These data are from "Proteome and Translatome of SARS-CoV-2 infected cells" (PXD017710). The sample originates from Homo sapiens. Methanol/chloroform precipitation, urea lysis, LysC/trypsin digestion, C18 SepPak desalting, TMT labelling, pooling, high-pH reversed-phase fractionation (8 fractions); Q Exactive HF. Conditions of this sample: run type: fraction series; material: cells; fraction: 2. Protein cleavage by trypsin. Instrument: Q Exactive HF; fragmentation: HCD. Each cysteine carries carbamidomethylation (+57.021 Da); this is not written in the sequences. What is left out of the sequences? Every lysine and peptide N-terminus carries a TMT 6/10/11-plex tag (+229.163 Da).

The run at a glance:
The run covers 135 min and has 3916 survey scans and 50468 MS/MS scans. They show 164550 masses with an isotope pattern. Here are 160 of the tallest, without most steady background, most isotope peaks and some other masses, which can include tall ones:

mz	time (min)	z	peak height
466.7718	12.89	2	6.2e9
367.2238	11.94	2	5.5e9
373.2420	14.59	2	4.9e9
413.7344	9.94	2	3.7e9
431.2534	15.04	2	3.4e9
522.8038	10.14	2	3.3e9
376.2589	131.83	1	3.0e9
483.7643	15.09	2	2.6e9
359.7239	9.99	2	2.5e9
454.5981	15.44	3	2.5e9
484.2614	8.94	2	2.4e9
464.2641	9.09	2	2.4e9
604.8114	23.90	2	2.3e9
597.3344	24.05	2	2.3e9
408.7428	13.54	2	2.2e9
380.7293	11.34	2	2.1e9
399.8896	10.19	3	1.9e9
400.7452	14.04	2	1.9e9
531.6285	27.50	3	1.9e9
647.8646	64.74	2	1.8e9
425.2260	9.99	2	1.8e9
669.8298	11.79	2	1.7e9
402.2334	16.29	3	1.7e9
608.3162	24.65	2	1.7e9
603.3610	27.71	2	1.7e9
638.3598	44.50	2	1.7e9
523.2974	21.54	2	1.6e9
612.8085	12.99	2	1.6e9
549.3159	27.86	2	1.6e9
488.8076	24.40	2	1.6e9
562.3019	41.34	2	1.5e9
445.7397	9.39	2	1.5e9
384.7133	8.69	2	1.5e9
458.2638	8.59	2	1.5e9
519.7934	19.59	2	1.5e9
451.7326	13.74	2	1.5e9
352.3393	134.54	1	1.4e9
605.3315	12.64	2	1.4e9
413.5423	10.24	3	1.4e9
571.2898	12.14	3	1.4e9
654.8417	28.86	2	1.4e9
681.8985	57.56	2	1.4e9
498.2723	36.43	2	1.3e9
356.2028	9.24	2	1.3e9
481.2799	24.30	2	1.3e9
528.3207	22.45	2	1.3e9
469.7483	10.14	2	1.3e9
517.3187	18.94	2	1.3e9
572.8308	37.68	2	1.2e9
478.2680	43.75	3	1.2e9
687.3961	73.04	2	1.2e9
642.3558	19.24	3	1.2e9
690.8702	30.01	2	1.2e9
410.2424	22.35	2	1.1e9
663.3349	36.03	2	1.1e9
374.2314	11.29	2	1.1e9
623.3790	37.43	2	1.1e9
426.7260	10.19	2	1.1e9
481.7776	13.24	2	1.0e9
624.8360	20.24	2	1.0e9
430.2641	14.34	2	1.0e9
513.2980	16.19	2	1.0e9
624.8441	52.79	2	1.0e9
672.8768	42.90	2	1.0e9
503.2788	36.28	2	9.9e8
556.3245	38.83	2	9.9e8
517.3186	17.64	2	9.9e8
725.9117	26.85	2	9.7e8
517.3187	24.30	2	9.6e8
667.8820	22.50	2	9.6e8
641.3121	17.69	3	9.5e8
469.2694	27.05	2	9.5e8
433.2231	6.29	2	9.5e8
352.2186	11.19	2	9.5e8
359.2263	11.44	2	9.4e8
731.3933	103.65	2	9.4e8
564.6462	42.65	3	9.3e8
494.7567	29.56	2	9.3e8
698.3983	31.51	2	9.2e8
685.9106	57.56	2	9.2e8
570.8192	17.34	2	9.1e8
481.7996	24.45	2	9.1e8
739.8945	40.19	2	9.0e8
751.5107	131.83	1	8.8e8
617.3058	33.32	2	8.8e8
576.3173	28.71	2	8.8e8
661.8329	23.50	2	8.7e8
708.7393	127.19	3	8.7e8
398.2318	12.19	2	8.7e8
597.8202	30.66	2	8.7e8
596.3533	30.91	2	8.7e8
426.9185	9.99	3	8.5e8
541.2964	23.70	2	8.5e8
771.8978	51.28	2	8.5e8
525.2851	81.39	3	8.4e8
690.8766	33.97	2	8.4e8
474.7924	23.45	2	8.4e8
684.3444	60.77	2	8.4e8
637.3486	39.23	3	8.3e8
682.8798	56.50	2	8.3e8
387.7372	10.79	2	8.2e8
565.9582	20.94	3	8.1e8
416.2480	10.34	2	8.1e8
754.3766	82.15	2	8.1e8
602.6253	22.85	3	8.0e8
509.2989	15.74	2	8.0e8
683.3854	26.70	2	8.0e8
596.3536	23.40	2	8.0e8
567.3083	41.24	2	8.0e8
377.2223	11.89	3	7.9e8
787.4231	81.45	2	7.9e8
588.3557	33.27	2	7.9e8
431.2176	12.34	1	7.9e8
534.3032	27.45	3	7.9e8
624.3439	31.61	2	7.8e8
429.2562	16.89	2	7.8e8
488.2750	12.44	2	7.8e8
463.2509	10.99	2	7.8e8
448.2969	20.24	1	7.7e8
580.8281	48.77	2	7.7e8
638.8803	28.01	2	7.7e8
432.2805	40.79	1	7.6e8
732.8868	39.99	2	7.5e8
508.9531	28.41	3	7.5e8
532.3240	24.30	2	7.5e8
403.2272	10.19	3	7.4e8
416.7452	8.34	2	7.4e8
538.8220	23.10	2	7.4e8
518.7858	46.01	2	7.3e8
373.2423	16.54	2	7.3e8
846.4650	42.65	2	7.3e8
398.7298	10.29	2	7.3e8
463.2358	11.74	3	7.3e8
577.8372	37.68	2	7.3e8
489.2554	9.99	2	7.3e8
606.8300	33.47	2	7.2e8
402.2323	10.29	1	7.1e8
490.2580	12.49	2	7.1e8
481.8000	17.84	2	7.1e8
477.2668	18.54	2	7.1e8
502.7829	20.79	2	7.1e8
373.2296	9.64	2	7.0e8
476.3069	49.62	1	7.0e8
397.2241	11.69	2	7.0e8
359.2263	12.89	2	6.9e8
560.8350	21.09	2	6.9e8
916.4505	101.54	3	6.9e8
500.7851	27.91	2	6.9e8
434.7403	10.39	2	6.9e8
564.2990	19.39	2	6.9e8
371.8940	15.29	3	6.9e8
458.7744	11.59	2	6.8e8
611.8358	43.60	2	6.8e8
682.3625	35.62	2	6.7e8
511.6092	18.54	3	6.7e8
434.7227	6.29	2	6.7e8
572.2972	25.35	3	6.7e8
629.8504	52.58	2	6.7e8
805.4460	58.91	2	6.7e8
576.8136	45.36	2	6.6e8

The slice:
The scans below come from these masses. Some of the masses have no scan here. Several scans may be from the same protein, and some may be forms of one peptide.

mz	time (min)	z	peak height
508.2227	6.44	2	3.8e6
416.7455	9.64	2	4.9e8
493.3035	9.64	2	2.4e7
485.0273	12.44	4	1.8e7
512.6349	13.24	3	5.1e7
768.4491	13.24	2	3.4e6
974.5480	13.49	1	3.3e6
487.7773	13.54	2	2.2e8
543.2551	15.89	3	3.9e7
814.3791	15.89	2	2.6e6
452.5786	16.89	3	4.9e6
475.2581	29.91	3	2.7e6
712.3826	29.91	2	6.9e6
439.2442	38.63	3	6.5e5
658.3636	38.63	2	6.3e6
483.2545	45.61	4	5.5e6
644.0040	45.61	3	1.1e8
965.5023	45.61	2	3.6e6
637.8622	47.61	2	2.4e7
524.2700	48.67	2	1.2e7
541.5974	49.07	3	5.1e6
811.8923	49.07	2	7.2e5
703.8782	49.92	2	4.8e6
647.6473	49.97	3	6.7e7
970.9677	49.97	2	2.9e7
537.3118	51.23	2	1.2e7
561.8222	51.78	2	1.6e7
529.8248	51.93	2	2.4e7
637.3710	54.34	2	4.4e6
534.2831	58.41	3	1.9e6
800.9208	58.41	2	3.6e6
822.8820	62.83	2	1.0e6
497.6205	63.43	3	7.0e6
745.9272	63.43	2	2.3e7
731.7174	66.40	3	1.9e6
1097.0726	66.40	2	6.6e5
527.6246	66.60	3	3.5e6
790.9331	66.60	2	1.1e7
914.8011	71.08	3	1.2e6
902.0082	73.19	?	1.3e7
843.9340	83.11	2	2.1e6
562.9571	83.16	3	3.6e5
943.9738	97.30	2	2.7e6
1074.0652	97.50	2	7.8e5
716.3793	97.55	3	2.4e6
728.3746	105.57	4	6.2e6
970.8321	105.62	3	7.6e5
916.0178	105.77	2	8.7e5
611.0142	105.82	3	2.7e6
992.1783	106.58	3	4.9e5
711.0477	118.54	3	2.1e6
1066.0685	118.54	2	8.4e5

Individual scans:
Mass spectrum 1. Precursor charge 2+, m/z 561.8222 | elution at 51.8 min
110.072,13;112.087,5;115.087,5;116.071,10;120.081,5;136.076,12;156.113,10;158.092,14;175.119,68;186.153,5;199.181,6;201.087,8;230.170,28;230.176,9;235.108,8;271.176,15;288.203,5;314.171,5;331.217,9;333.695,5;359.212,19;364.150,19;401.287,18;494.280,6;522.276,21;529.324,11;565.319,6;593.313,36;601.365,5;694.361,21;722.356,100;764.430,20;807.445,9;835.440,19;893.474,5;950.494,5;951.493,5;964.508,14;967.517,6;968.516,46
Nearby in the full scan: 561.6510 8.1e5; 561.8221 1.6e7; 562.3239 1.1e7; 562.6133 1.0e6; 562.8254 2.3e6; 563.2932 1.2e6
Ions assigned:
722.356,b4
175.119,y1
593.313,b3
230.170,tag ion
522.276,b2
694.361,a4
764.430,y6
835.440,b5
359.212,b1
364.150,YAE internal
401.287,y3
271.176,y2-NH3
158.092,y1-NH3
136.076,imm. Y
331.217,a1
807.445,a5
235.108,YA internal
201.087,AE internal
565.319,a3
494.280,a2
112.087,imm. R-NH3
314.171,AEI internal
288.203,y2
601.365,y5
Best candidate: EYAEIIR - 99%

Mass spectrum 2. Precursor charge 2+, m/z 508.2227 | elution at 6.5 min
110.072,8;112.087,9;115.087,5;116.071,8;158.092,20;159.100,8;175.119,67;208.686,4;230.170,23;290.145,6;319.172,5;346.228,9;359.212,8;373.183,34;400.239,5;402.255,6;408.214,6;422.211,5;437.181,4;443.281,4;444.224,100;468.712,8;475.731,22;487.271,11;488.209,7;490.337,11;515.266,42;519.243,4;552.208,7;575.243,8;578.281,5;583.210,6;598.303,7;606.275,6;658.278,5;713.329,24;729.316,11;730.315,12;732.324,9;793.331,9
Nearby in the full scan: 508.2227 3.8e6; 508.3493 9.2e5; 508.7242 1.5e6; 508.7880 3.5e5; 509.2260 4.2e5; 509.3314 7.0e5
Ions assigned: -
Best candidate: no peptide assigned

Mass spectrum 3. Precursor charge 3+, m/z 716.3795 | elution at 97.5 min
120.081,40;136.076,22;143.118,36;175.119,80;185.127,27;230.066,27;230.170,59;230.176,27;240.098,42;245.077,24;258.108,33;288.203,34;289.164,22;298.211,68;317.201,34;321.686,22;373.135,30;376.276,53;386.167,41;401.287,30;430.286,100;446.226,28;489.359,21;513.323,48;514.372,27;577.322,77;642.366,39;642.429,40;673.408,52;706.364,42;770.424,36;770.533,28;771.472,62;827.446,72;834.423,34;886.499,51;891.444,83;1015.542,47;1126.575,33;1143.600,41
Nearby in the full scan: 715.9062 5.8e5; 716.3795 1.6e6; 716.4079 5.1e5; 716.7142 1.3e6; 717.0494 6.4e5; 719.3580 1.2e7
Ions assigned:
430.286,b2
891.444,b6
175.119,y1
577.322,b3
827.446,b6-CH4SO
771.472,y6
230.170,tag ion
886.499,y7
513.323,b3-CH4SO
1015.542,y8
240.098,EQ-H2O internal
706.364,b4
1143.600,y9
642.429,y5
642.366,b4-CH4SO
770.424,b5-CH4SO
317.201,b1
834.423,b5
288.203,y2
1126.575,y9-NH3
258.108,EQ internal
401.287,y3
373.135,QED internal
514.372,y4
245.077,ED internal
Best candidate: SLM[+15.9949]EQGIQEDEQLLLR - 99%

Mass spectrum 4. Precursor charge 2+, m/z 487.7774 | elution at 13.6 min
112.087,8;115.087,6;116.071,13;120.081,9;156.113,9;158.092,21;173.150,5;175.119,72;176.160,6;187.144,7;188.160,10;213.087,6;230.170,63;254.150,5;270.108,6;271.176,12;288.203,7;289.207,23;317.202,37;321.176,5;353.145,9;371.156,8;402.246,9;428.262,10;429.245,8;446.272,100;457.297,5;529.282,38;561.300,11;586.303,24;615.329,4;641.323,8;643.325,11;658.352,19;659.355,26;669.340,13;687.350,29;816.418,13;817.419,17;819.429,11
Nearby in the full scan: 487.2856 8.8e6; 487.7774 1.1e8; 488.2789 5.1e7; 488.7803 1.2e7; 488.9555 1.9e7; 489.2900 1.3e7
Ions assigned:
446.272,y4
175.119,y1
230.170,tag ion
529.282,b3
317.202,b1
687.350,b5
659.355,a5
586.303,b4
289.207,a1
158.092,y1-NH3
658.352,y6
669.340,b5-H2O
271.176,y2-NH3
561.300,y5
428.262,y4-H2O
112.087,imm. R-NH3
371.156,PN[+0.9840]GT internal
641.323,y6-NH3
429.245,y4-NH3
288.203,y2
270.108,PN[+0.9840]G internal
213.087,PN[+0.9840] internal
Best candidate: SPN[+0.9840]GTIR - 99%

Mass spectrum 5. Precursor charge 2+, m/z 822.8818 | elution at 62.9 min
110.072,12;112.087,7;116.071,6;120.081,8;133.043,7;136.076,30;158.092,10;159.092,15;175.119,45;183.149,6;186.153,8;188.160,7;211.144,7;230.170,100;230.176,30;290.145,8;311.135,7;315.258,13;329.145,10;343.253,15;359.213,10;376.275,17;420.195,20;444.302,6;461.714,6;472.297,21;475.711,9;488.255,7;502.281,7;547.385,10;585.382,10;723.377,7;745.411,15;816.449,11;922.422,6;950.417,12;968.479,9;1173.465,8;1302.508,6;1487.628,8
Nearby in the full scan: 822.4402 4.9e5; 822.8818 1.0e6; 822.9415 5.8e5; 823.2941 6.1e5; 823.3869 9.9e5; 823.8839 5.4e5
Ions assigned:
230.170,tag ion
175.119,y1
136.076,imm. Y
472.297,b2
343.253,b1
745.411,b4
315.258,a1
816.449,b5
158.092,y1-NH3
585.382,b3
290.145,y2
1173.465,y9
133.043,imm. C(cam)
112.087,imm. R-NH3
1302.508,y10
444.302,a2
Best candidate: IELCAYSCEDR - 99%

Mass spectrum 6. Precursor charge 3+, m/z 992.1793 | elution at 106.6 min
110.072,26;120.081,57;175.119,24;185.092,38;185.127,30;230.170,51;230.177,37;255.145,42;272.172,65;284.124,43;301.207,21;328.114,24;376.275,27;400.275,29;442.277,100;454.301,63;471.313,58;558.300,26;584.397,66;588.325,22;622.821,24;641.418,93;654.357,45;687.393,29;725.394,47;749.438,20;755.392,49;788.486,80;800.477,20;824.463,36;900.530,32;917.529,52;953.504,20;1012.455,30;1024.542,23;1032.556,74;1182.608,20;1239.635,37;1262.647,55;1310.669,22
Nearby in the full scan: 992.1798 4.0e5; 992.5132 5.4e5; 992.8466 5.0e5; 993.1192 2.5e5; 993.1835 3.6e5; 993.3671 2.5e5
Ions assigned:
442.277,y4
641.418,b5
788.486,b6
1032.556,b8
584.397,b4
272.172,y2
471.313,b3
120.081,imm. F
1262.647,b10
917.529,b7
230.170,tag ion
725.394,y7
654.357,y6
284.124,APD internal
255.145,y2-NH3
1239.635,y13
824.463,y8
185.127,AL internal
400.275,b2
175.119,y1
1024.542,y10
1310.669,y14
301.207,b1
953.504,y9
1182.608,y12
Best candidate: AVALGFEDTEVTTTAGGTAEVAPDAVPR - 99%

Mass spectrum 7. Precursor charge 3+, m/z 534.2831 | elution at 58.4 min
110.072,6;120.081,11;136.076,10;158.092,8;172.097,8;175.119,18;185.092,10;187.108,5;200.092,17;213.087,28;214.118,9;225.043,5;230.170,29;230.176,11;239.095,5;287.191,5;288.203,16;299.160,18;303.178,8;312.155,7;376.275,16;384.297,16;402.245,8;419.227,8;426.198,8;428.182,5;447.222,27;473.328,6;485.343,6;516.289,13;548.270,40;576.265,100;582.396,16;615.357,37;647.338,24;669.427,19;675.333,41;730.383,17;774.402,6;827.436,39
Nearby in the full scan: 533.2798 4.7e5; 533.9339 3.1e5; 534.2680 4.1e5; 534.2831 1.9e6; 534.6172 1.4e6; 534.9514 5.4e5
Ions assigned:
576.265,b3
675.333,b4
548.270,a3
827.436,y8
615.357,y6
230.170,tag ion
213.087,PD internal
447.222,b2
647.338,a4
175.119,y1
730.383,y7
516.289,y5
185.092,PD-CO internal
214.118,VN internal
158.092,y1-NH3
419.227,a2
426.198,PDVN internal
303.178,y3
402.245,y4
312.155,VPD internal
774.402,b5
287.191,b1
Best candidate: GCEVVPDVNVAGR - 99%

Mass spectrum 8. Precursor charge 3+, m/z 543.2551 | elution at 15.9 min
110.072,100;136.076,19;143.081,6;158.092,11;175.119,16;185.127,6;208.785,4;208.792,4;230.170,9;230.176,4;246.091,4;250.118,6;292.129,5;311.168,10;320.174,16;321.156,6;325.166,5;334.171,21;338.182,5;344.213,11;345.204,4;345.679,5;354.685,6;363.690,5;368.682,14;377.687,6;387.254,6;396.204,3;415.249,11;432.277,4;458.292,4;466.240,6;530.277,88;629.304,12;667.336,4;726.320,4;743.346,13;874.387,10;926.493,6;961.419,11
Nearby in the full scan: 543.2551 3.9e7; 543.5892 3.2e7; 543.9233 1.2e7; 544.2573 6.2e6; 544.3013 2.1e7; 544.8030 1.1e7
Ions assigned:
110.072,imm. H
530.277,b3
334.171,b4^2+
136.076,imm. Y
320.174,y2-H2O
175.119,y1
368.682,b5-H2O^2+
743.346,y5
629.304,y4
961.419,y7
415.249,b2
344.213,b1
158.092,y1-NH3
874.387,y6
230.170,tag ion
321.156,y2-NH3
466.240,y3
387.254,a2
377.687,b5^2+
325.166,b4-H2O^2+
292.129,YQ internal
338.182,y2
667.336,b4
726.320,y5-NH3
246.091,MN internal
Best candidate: NADHSMNYQYR - 99%

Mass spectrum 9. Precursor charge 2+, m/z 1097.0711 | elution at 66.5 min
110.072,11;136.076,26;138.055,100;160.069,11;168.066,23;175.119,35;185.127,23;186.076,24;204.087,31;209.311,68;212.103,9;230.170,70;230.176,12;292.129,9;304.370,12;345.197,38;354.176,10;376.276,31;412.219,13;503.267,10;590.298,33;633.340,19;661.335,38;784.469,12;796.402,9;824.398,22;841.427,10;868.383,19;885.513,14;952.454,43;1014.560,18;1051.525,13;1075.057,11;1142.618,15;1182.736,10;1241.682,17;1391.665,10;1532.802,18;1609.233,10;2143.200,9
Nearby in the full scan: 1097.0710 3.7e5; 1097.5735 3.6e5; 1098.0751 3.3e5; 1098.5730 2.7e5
Ions assigned:
230.170,tag ion
952.454,b7
345.197,b1
661.335,b5
175.119,y1
590.298,b4
136.076,imm. Y
824.398,b6
633.340,a5
1014.560,y9
1532.802,y13
1241.682,y11
1142.618,y10
885.513,y8
1051.525,b8
412.219,PVSQ internal
784.469,y7
503.267,b3
1391.665,b11-H2O
796.402,a6
Best candidate: DGTSAYQVQETPVSQVVR - 99%

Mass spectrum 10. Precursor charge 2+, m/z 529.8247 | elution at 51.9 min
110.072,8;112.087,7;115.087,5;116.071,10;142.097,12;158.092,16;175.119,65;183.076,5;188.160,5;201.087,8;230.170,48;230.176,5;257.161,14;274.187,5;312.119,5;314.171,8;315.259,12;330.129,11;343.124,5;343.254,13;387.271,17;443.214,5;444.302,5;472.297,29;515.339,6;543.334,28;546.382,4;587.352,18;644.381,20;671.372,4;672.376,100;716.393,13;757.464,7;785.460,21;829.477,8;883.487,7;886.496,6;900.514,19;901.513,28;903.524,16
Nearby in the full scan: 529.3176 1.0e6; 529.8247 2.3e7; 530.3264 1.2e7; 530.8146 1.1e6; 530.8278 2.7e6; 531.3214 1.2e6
Ions assigned:
672.376,b4
175.119,y1
230.170,tag ion
472.297,b2
543.334,b3
785.460,b5
644.381,a4
587.352,y5
387.271,y3
158.092,y1-NH3
257.161,y2-NH3
716.393,y6
343.254,b1
315.259,a1
330.129,EAE internal
201.087,EA internal
314.171,AEI internal
757.464,a5
112.087,imm. R-NH3
515.339,a3
274.187,y2
443.214,EAEI internal
444.302,a2
312.119,EAE-H2O internal
183.076,EA-H2O internal
Best candidate: IEAEIVR - 99%

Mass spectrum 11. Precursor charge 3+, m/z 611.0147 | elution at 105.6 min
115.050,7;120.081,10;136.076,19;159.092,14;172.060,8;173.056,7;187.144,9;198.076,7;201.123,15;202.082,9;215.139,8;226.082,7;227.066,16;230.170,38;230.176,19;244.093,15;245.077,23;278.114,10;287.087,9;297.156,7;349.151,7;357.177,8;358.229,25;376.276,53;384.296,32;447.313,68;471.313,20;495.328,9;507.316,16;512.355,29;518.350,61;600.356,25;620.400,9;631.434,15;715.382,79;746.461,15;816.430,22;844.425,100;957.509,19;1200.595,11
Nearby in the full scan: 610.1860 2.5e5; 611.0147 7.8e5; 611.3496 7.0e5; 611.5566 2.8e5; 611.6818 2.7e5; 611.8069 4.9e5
Ions assigned:
844.425,b5
715.382,b4
447.313,y2
518.350,y3
376.276,y1
230.170,tag ion
600.356,b3
358.229,b1
245.077,ED internal
816.430,a5
471.313,b2
957.509,b6
227.066,ED-H2O internal
631.434,y4
244.093,QD internal
746.461,y5
1200.595,b8
357.177,LQD internal
Best candidate: QLEDELQDLAAK - 99%

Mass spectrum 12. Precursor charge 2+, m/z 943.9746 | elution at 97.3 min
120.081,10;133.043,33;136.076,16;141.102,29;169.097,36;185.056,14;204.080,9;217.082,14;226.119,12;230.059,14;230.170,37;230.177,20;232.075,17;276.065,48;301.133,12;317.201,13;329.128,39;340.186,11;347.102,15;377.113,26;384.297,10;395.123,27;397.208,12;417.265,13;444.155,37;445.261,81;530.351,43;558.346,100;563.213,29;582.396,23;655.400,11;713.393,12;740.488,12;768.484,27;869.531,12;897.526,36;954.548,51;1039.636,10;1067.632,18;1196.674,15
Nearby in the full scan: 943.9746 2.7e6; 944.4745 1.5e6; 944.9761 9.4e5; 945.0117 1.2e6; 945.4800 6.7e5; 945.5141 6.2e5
Ions assigned:
558.346,b3
445.261,b2
954.548,b7
276.065,CD internal
530.351,a3
329.128,PAC internal
230.170,tag ion
444.155,PACD internal
897.526,b6
169.097,PA internal
133.043,imm. C(cam)
141.102,PA-CO internal
563.213,y5
395.123,y3
768.484,b5
377.113,y3-H2O
1067.632,b8
232.075,AC internal
1196.674,b9
347.102,ACD internal
217.082,y2-H2O
317.201,b1
417.265,a2
397.208,PLEG internal
226.119,QP internal
740.488,a5
869.531,a6
655.400,b4
340.186,PLE internal
1039.636,a8
204.080,AC-CO internal
Best candidate: SQLPLEGLEQPACDT - 99%

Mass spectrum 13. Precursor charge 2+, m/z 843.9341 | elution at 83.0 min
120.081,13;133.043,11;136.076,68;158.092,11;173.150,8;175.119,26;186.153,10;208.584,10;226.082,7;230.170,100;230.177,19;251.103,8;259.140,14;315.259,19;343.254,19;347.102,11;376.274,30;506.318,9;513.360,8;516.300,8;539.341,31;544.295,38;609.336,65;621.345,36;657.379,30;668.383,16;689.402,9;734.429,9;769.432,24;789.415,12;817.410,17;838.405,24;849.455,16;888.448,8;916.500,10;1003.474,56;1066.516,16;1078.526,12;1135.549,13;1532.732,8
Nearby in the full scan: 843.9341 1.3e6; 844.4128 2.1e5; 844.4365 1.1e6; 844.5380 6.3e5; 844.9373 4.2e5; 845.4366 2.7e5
Ions assigned:
230.170,tag ion
136.076,imm. Y
609.336,y5
621.345,b3
175.119,y1
838.405,y7
315.259,a1
343.254,b1
849.455,b5
1066.516,y9
259.140,y2-NH3
1135.549,b8
1078.526,b7
158.092,y1-NH3
734.429,b4
506.318,b2
Best candidate: LYDLDNDGYITR - 99%

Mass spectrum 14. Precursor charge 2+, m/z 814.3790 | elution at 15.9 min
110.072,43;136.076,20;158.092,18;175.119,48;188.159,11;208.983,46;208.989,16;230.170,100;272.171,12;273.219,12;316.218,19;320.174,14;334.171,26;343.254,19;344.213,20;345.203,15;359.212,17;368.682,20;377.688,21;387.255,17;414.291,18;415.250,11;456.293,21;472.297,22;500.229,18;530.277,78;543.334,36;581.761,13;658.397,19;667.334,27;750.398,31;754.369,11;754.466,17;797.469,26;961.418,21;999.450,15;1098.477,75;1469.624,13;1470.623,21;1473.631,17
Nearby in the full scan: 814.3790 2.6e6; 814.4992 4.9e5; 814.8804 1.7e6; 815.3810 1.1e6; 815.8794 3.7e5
Same neutral mass as scan 8, in a different charge state and at about the same time. Recurring here: scan 8's b1, b2, b3, b4, b5^2+, y1 and y7.
Ions assigned:
230.170,tag ion
530.277,b3
1098.477,y8
175.119,y1
110.072,imm. H
667.334,b4
377.688,b5^2+
961.418,y7
344.213,b1
136.076,imm. Y
368.682,b5-H2O^2+
316.218,a1
158.092,y1-NH3
500.229,b7^2+
387.255,a2
999.450,b7
320.174,y2-H2O
581.761,b8^2+
415.250,b2
754.369,b5
Best candidate: NADHSMNYQYR - 99%

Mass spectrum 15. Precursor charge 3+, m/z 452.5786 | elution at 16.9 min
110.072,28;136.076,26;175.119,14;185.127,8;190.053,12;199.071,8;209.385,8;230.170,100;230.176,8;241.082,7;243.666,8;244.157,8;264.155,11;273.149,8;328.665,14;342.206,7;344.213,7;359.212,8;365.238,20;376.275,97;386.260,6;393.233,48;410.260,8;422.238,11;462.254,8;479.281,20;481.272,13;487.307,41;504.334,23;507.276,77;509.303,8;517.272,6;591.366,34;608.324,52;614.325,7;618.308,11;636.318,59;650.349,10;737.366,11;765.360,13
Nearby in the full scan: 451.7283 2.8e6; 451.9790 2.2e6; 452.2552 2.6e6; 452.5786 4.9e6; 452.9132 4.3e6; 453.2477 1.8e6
Ions assigned:
230.170,tag ion
376.275,y1
507.276,b2
636.318,b3
608.324,a3
393.233,b1
487.307,y2-NH3
591.366,y3
136.076,imm. Y
504.334,y2
365.238,a1
479.281,a2
765.360,b4
737.366,a4
618.308,b3-H2O
244.157,y2-NH3^2+
Best candidate: YNEESQK - 99%

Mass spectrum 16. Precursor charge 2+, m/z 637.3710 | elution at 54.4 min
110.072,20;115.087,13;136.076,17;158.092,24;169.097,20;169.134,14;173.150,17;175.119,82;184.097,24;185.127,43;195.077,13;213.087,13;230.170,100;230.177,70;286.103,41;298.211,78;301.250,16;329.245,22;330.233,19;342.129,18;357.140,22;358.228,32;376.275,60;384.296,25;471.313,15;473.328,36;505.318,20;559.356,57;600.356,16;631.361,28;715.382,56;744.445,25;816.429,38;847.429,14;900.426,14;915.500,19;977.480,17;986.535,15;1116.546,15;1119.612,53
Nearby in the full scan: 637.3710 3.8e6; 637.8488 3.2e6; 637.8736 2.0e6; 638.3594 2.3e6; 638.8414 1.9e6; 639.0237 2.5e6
Ions assigned:
230.170,tag ion
175.119,y1
559.356,y5
715.382,b4
816.429,b5
358.228,b1
158.092,y1-NH3
330.233,a1
915.500,b6
600.356,b3
471.313,b2
986.535,b7
Best candidate: QLEDTVALR - 99%

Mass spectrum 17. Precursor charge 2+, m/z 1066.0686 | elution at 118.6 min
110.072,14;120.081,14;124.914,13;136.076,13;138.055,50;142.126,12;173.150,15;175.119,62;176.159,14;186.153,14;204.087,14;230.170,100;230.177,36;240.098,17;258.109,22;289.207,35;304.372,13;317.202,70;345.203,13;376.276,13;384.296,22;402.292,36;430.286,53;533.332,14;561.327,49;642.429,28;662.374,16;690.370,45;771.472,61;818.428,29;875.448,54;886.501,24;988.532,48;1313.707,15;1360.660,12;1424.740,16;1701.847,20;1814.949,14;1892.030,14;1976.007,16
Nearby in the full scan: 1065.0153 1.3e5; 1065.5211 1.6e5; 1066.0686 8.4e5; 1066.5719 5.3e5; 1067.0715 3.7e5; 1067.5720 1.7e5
Relative to scan 3, the neutral mass is about 15.99 Da lighter. Shared peaks include that scan's b1, b2, y1, y5, y6 and y7. Shifted by that mass: that scan's b3 to 561.327, b4 to 690.370, b5 to 818.428, b6 to 875.448.
Ions assigned:
230.170,tag ion
317.202,b1
175.119,y1
771.472,y6
875.448,b6
430.286,b2
561.327,b3
988.532,b7
690.370,b4
402.292,a2
289.207,a1
818.428,b5
642.429,y5
886.501,y7
258.109,EQ internal
1701.847,y14
240.098,EQ-H2O internal
1424.740,y12-NH3
662.374,a4
1313.707,y11
533.332,a3
1360.660,b10
Best candidate: SLMEQGIQEDEQLLLR - 99%

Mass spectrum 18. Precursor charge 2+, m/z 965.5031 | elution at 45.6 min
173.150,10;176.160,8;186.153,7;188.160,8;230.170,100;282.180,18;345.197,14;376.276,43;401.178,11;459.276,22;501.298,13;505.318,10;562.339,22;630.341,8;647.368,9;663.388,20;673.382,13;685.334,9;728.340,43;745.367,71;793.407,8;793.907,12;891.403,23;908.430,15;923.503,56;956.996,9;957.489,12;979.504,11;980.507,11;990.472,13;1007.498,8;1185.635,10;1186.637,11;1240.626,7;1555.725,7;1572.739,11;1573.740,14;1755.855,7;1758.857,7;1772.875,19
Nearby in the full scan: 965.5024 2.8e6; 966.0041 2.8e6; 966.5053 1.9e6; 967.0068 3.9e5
Ions assigned:
230.170,tag ion
745.367,b4
923.503,y6
728.340,b4-NH3
376.276,y1
891.403,b5-NH3
562.339,y3
663.388,y4
908.430,b5
345.197,b1
501.298,b2
990.472,b6-NH3
957.489,precursor-NH3^2+ isotope
793.907,y11^2+ isotope
980.507,a6 isotope
401.178,RED internal
1186.637,y8 isotope
979.504,a6
1185.635,y8
505.318,y2
956.996,precursor-NH3^2+
1007.498,b6
630.341,b3
793.407,y11^2+
Best candidate: DREDYVPYTGEK - 99%

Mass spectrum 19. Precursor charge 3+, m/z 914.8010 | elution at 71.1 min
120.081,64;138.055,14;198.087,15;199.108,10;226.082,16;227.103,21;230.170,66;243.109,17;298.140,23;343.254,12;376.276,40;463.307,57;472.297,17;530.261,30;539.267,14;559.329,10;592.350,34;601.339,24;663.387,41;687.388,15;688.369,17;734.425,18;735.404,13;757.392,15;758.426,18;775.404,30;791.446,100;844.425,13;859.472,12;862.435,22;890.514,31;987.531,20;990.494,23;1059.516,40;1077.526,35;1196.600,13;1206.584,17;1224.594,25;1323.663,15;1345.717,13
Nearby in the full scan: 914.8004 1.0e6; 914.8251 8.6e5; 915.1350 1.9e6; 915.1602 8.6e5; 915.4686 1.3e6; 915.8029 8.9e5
Ions assigned:
791.446,y6
230.170,tag ion
120.081,imm. F
463.307,y2
663.387,y4
1059.516,b8-H2O
376.276,y1
1077.526,b8
592.350,y3
890.514,y7
775.404,b5
1224.594,b9
601.339,b3
990.494,b7
862.435,b6
734.425,y5
688.369,b4
1206.584,b9-H2O
472.297,b2
243.109,NQ internal
757.392,b5-H2O
1323.663,b10
844.425,b6-H2O
1196.600,a9
343.254,b1
Best candidate: IEESSSQSFVASENQVGAAESK - 99%

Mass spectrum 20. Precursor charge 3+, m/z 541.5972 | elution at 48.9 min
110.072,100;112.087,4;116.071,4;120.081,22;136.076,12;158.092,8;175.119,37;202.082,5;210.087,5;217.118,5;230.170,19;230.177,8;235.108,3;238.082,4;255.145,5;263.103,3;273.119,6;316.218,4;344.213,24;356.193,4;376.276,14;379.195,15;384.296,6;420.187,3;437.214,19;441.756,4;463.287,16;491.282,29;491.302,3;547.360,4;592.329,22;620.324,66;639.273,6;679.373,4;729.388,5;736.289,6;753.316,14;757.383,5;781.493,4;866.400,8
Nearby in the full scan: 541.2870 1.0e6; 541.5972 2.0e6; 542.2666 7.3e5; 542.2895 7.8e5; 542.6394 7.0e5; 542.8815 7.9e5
Ions assigned:
110.072,imm. H
620.324,b3
175.119,y1
491.282,b2
344.213,b1
120.081,imm. F
592.329,a3
437.214,y3
230.170,tag ion
463.287,a2
379.195,b4^2+
753.316,y6
866.400,y7
158.092,y1-NH3
736.289,y6-NH3
639.273,y5
273.119,y2-NH3
757.383,b4
729.388,a4
202.082,NS internal
112.087,imm. R-NH3
316.218,a1
420.187,y3-NH3
235.108,DF-CO internal
263.103,DF internal
Best candidate: NFEHLNSDFDR - 99%

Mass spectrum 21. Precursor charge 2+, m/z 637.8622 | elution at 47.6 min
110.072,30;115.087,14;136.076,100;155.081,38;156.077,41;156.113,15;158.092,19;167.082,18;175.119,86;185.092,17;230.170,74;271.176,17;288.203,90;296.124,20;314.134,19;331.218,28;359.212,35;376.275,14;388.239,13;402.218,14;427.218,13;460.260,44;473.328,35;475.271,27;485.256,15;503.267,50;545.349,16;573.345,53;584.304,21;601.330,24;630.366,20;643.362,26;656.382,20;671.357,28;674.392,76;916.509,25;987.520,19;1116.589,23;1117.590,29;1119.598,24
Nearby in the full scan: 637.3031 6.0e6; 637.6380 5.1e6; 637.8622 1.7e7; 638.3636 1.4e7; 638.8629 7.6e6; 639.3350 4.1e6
Ions assigned:
288.203,y2
175.119,y1
674.392,b4
230.170,tag ion
573.345,b3
460.260,b2
359.212,b1
331.218,a1
916.509,y8
601.330,y5
584.304,y5-NH3
296.124,PSE-H2O internal
656.382,b4-H2O
158.092,y1-NH3
314.134,PSE internal
987.520,b7
167.082,PS-H2O internal
185.092,PS internal
271.176,y2-NH3
545.349,a3
427.218,PSEL internal
Best candidate: ETLTPSELR - 99%

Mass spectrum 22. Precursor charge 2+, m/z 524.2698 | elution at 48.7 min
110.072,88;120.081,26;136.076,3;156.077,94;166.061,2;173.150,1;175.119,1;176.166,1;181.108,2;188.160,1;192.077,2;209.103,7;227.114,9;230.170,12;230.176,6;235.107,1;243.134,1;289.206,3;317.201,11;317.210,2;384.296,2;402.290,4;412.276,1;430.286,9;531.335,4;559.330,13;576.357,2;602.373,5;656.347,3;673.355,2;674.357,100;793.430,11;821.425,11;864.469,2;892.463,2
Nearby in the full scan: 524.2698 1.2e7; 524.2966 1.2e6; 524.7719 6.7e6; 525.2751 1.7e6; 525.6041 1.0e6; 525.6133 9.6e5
Ions assigned:
674.357,b4
156.077,y1
110.072,imm. H
120.081,imm. F
559.330,b3
230.170,tag ion
793.430,a5
317.201,b1
821.425,b5
227.114,y2
430.286,b2
209.103,y2-H2O
402.290,a2
531.335,a3
289.206,a1
656.347,b4-H2O
892.463,b6
864.469,a6
412.276,b2-H2O
243.134,IE internal
Best candidate: SIEDFAH - 99%

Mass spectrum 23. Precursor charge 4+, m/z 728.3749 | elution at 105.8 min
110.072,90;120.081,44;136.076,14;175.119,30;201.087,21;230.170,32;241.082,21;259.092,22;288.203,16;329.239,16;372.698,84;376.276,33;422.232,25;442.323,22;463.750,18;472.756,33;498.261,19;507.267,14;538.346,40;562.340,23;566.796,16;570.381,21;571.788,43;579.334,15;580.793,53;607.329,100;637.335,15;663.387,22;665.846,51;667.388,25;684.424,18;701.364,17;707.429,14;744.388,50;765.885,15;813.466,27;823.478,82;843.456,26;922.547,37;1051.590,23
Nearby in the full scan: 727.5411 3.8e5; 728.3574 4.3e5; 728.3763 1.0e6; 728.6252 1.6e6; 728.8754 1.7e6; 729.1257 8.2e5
Ions assigned:
607.329,b3
110.072,imm. H
372.698,b4^2+
823.478,y7
580.793,b8^2+
665.846,b10^2+
744.388,b4
120.081,imm. F
571.788,b8-H2O^2+
538.346,y4
922.547,y8
472.756,b6^2+
230.170,tag ion
175.119,y1
843.456,b5
667.388,y5
422.232,b5^2+
1051.590,y9
259.092,EE internal
201.087,AE internal
241.082,EE-H2O internal
463.750,b6-H2O^2+
701.364,b11^2+
288.203,y2
765.885,b12^2+
579.334,a3
637.335,b9^2+
507.267,b7-H2O^2+
Best candidate: TFEHVTSEIGAEEAEEVGVEHLLR - 99%

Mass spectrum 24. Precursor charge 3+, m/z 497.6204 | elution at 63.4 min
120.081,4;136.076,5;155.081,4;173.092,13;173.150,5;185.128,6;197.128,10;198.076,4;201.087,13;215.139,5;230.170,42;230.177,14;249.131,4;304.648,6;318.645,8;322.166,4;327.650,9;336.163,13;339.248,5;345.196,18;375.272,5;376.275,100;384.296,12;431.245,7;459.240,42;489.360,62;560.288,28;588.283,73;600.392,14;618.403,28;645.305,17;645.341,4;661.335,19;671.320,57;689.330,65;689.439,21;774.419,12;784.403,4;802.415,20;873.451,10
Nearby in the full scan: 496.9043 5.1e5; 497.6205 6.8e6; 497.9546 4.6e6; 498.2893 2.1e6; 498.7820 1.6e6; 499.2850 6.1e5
Ions assigned:
376.275,y1
588.283,b3
689.330,b4
489.360,y2
671.320,b4-H2O
230.170,tag ion
459.240,b2
560.288,a3
618.403,y3
689.439,y4
802.415,b5
661.335,a4
345.196,b1
600.392,y3-H2O
173.092,AE-CO internal
201.087,AE internal
774.419,a5
197.128,TL-H2O internal
873.451,b6
431.245,a2
185.128,LA internal
215.139,TL internal
784.403,b5-H2O
Best candidate: DNETLAELK - 99%

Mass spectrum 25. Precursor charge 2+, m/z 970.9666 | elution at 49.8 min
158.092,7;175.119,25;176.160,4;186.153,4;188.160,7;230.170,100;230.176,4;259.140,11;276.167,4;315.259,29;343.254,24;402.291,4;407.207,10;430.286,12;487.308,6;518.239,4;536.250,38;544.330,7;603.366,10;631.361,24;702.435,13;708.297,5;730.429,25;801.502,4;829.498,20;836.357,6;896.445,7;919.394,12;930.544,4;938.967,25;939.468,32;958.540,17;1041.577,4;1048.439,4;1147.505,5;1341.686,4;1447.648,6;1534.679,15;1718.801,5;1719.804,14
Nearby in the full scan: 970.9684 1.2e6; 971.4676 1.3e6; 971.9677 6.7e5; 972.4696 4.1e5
Ions assigned:
230.170,tag ion
536.250,y4
939.468,precursor-CH4SO^2+ isotope
315.259,a1
730.429,b6
938.967,precursor-CH4SO^2+
175.119,y1
631.361,b5
343.254,b1
829.498,b7
958.540,b8
1534.679,y15-CH4SO
702.435,a6
919.394,y8-CH4SO
430.286,b2
259.140,y2-NH3
407.207,y3
603.366,a5
158.092,y1-NH3
544.330,b4
487.308,b3
836.357,y7
1447.648,y14-CH4SO
708.297,y6
1147.505,y10-CH4SO
801.502,a7
402.291,a2
1341.686,b12-CH4SO
518.239,y4-H2O
930.544,a8
1048.439,y9-CH4SO
1041.577,b9-CH4SO
276.167,y2
Best candidate: ISGGSVVEM[+15.9949]QGDEMTR - 99%

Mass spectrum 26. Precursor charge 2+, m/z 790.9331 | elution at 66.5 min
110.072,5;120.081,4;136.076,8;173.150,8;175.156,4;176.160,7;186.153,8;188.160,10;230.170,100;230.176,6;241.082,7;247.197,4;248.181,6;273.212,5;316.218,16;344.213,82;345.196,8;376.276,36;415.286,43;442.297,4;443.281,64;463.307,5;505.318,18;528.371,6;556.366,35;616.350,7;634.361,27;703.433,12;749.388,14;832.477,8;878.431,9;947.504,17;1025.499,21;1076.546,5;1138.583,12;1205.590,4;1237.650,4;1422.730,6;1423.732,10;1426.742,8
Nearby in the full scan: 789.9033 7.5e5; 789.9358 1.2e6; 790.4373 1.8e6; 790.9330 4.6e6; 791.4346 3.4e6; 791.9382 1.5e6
Ions assigned:
230.170,tag ion
344.213,b1
443.281,b2
415.286,a2
376.276,y1
556.366,b3
634.361,y3
1025.499,y6
505.318,y2
947.504,b6
316.218,a1
749.388,y4
1138.583,y7
703.433,b4
878.431,y5
832.477,b5
616.350,y3-H2O
528.371,a3
1076.546,b7
1205.590,b8
120.081,imm. F
1237.650,y8
Best candidate: NVIFEDEEK - 99%

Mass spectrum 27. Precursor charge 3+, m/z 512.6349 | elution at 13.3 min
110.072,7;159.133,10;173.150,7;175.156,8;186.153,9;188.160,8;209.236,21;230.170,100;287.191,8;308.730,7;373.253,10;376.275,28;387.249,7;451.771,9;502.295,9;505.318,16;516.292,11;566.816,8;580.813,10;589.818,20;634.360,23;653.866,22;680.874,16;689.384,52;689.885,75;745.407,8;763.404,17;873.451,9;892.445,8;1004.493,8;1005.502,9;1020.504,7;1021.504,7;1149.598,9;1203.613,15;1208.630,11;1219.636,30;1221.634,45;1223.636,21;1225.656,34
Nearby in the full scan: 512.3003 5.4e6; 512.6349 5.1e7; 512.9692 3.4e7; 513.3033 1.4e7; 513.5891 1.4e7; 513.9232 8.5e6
Ions assigned:
230.170,tag ion
376.275,y1
634.360,y3
763.404,y4
505.318,y2
516.292,b5^2+
580.813,b6^2+
451.771,b4^2+
287.191,b1
892.445,y5
387.249,b3^2+
Best candidate: GKEEEEK - 99%

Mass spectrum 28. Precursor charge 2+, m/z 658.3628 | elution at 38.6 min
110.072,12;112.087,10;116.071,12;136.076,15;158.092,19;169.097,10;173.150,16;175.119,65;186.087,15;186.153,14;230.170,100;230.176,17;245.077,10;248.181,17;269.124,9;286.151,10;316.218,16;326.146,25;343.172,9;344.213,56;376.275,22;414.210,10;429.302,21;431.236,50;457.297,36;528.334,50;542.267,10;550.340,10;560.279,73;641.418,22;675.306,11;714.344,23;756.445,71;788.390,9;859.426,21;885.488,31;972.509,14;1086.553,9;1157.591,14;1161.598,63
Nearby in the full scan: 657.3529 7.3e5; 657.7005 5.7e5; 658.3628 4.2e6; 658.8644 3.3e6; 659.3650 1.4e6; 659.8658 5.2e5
Ions assigned:
230.170,tag ion
560.279,y5
756.445,b5
175.119,y1
344.213,b1
431.236,y4
528.334,b3
457.297,b2
885.488,b6
641.418,b4
429.302,a2
859.426,y8
158.092,y1-NH3
316.218,a1
186.087,GQ internal
972.509,y9
675.306,y6
286.151,y2-NH3
245.077,DE internal
414.210,y4-NH3
542.267,y5-H2O
112.087,imm. R-NH3
343.172,y3-NH3
788.390,y7
Best candidate: NLALDEAGQR - 99%

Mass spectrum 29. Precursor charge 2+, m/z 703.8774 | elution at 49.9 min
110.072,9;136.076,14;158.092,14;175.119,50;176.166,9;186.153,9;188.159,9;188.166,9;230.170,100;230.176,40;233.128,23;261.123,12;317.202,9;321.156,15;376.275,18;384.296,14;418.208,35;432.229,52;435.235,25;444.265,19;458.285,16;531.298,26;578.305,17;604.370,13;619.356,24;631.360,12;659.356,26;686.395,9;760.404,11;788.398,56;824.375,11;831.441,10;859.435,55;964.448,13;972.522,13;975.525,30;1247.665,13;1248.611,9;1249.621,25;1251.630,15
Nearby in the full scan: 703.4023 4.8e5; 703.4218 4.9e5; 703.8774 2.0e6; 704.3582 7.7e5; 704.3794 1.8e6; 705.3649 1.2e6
Ions assigned:
230.170,tag ion
788.398,b5
859.435,b6
432.229,b2
175.119,y1
418.208,y3-NH3
975.525,y8
531.298,b3
659.356,b4
435.235,y3
619.356,y5
233.128,PY-CO internal
321.156,y2-NH3
136.076,imm. Y
158.092,y1-NH3
972.522,b7
631.360,a4
261.123,PY internal
760.404,a5
831.441,a6
317.202,b1
Best candidate: SDVQEAIPYR - 99%

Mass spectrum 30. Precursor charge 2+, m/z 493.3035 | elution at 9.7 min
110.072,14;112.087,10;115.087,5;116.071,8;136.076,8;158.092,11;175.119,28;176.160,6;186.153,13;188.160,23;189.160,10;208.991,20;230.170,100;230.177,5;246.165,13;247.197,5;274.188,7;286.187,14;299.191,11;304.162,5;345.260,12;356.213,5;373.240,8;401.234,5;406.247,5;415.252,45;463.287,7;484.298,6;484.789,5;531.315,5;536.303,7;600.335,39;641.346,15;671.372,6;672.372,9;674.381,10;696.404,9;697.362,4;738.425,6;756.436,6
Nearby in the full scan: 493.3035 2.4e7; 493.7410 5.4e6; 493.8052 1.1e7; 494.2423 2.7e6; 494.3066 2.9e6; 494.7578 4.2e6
Ions assigned: -
Best candidate: not identified

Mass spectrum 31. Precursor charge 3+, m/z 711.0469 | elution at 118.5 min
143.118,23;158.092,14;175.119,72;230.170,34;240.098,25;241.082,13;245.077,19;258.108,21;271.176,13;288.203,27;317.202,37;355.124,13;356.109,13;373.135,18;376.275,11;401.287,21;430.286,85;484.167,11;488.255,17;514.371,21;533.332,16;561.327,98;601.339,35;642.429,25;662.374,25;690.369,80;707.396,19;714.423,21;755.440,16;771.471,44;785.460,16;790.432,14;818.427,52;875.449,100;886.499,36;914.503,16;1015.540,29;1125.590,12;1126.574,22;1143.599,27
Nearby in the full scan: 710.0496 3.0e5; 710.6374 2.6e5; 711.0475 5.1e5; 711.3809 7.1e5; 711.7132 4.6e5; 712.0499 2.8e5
The same neutral mass as scan 17, at another charge and at about the same time. Recurring here: scan 17's b3, b4, b5, b6, y1, y5, y6 and y7.
Ions assigned:
875.449,b6
561.327,b3
430.286,b2
690.369,b4
175.119,y1
818.427,b5
771.471,y6
317.202,b1
886.499,y7
230.170,tag ion
1015.540,y8
288.203,y2
1143.599,y9
662.374,a4
240.098,EQ-H2O internal
642.429,y5
1126.574,y9-NH3
401.287,y3
514.371,y4
258.108,EQ internal
245.077,ED internal
373.135,QED internal
533.332,a3
790.432,a5
158.092,y1-NH3
271.176,y2-NH3
355.124,QED-H2O internal
1125.590,y9-H2O
Best candidate: SLMEQGIQEDEQLLLR - 99%

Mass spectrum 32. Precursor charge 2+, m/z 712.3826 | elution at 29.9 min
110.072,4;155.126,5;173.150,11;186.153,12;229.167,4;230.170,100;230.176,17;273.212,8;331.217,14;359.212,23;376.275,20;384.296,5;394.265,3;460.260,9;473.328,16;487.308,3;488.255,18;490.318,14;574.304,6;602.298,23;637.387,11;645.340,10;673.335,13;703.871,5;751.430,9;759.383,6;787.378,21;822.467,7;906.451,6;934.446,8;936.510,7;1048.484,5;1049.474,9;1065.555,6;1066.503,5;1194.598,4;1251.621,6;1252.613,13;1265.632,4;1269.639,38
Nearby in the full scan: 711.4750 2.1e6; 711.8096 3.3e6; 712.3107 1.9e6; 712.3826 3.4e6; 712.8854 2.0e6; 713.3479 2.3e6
Ions assigned:
230.170,tag ion
602.298,b3
359.212,b1
787.378,b5
376.275,y1
488.255,b2
331.217,a1
490.318,y2
673.335,b4
637.387,y3
645.340,a4
751.430,y4
460.260,a2
934.446,b6
822.467,y5
936.510,y6
906.451,a6
759.383,a5
1065.555,y7
574.304,a3
1048.484,b7
703.871,precursor-NH3^2+
Best candidate: EENANFNK - 99%

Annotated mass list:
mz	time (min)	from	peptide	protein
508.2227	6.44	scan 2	unknown	-
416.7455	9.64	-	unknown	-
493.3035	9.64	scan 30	unknown	-
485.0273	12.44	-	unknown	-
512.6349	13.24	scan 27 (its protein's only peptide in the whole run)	GKEEEEK	RABL6 (rests on one peptide)
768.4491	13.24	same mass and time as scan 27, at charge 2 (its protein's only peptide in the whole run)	GKEEEEK	RABL6 (rests on one peptide)
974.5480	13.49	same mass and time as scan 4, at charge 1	SPN[+0.9840]GTIR	IDH1 (or a close relative)
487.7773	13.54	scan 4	SPN[+0.9840]GTIR	IDH1 (or a close relative)
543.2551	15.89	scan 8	NADHSMNYQYR	ILF3
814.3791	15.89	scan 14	NADHSMNYQYR	ILF3
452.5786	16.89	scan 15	YNEESQK	ILKAP
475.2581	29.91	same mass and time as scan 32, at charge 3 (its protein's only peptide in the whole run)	EENANFNK	CXCR4 (rests on one peptide)
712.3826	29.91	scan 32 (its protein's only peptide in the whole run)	EENANFNK	CXCR4 (rests on one peptide)
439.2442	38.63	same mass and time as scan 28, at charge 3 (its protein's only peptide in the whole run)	NLALDEAGQR	CYBRD1 (rests on one peptide)
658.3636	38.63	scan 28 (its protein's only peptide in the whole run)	NLALDEAGQR	CYBRD1 (rests on one peptide)
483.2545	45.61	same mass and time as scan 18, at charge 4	DREDYVPYTGEK	TMOD3
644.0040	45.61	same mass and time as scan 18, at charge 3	DREDYVPYTGEK	TMOD3
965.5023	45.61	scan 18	DREDYVPYTGEK	TMOD3
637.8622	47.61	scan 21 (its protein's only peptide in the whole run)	ETLTPSELR	S100A14 (rests on one peptide)
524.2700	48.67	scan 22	SIEDFAH	IDH1
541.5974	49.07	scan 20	NFEHLNSDFDR	ME1
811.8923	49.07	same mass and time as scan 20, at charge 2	NFEHLNSDFDR	ME1
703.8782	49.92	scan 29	SDVQEAIPYR	N4BP2
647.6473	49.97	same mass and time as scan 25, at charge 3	ISGGSVVEM[+15.9949]QGDEMTR	IDH1
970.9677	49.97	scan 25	ISGGSVVEM[+15.9949]QGDEMTR	IDH1
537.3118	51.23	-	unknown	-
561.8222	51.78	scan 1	EYAEIIR	UBE2R2
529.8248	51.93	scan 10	IEAEIVR	SGPL1
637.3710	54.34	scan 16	QLEDTVALR	CDC42BPB
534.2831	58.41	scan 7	GCEVVPDVNVAGR	FERMT1
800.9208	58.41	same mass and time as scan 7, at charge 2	GCEVVPDVNVAGR	FERMT1
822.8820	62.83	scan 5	IELCAYSCEDR	N4BP2
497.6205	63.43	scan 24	DNETLAELK	TMOD3
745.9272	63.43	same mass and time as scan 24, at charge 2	DNETLAELK	TMOD3
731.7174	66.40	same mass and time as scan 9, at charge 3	DGTSAYQVQETPVSQVVR	N4BP2
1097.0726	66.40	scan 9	DGTSAYQVQETPVSQVVR	N4BP2
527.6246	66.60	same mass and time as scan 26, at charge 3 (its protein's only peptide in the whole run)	NVIFEDEEK	GGA1 (rests on one peptide)
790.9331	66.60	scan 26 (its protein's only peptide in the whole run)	NVIFEDEEK	GGA1 (rests on one peptide)
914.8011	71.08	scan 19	IEESSSQSFVASENQVGAAESK	N4BP2
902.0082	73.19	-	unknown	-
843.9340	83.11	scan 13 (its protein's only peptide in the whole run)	LYDLDNDGYITR	NCS1 (rests on one peptide)
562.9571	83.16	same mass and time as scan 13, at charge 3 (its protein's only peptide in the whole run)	LYDLDNDGYITR	NCS1 (rests on one peptide)
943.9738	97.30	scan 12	SQLPLEGLEQPACDT	CDC42BPB
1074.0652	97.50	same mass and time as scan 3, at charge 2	SLM[+15.9949]EQGIQEDEQLLLR	FERMT1
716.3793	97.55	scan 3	SLM[+15.9949]EQGIQEDEQLLLR	FERMT1
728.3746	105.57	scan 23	TFEHVTSEIGAEEAEEVGVEHLLR	PSMD7
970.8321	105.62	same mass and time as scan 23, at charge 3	TFEHVTSEIGAEEAEEVGVEHLLR	PSMD7
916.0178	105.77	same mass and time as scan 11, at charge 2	QLEDELQDLAAK	CDC42BPB
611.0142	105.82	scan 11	QLEDELQDLAAK	CDC42BPB
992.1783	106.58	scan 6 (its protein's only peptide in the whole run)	AVALGFEDTEVTTTAGGTAEVAPDAVPR	ADCY6 (rests on one peptide)
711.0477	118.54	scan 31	SLMEQGIQEDEQLLLR	FERMT1
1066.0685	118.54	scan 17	SLMEQGIQEDEQLLLR	FERMT1

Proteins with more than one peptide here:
- Scans 3, 7, 17 and 31: 2 peptides of Fermitin family homolog 1 (FERMT1, Q9BQL6). These scans cover residues 256-271 and 422-434 of its 677 residues.
- Scans 4, 22 and 25: 3 peptides of Isocitrate dehydrogenase [NADP] cytoplasmic (IDH1, O75874). These scans cover residues 5-20, 94-100 and 188-194 of its 414 residues. 1 of the peptides could also come from a close relative.
- Scans 5, 9, 19 and 29: 4 peptides of NEDD4-binding protein 2 (N4BP2, Q86UW6). These scans cover residues 94-115, 415-432, 594-604 and 1060-1069 of its 1770 residues.
- Scans 11, 12 and 16: 3 peptides of Serine/threonine-protein kinase MRCK beta (CDC42BPB, Q9Y5S2). These scans cover residues 510-518, 796-807 and 1697-1711 of its 1711 residues.
- Scans 18 and 24: 2 peptides of Tropomodulin-3 (TMOD3, Q9NYL9). These scans cover residues 82-93 and 281-289 of its 352 residues.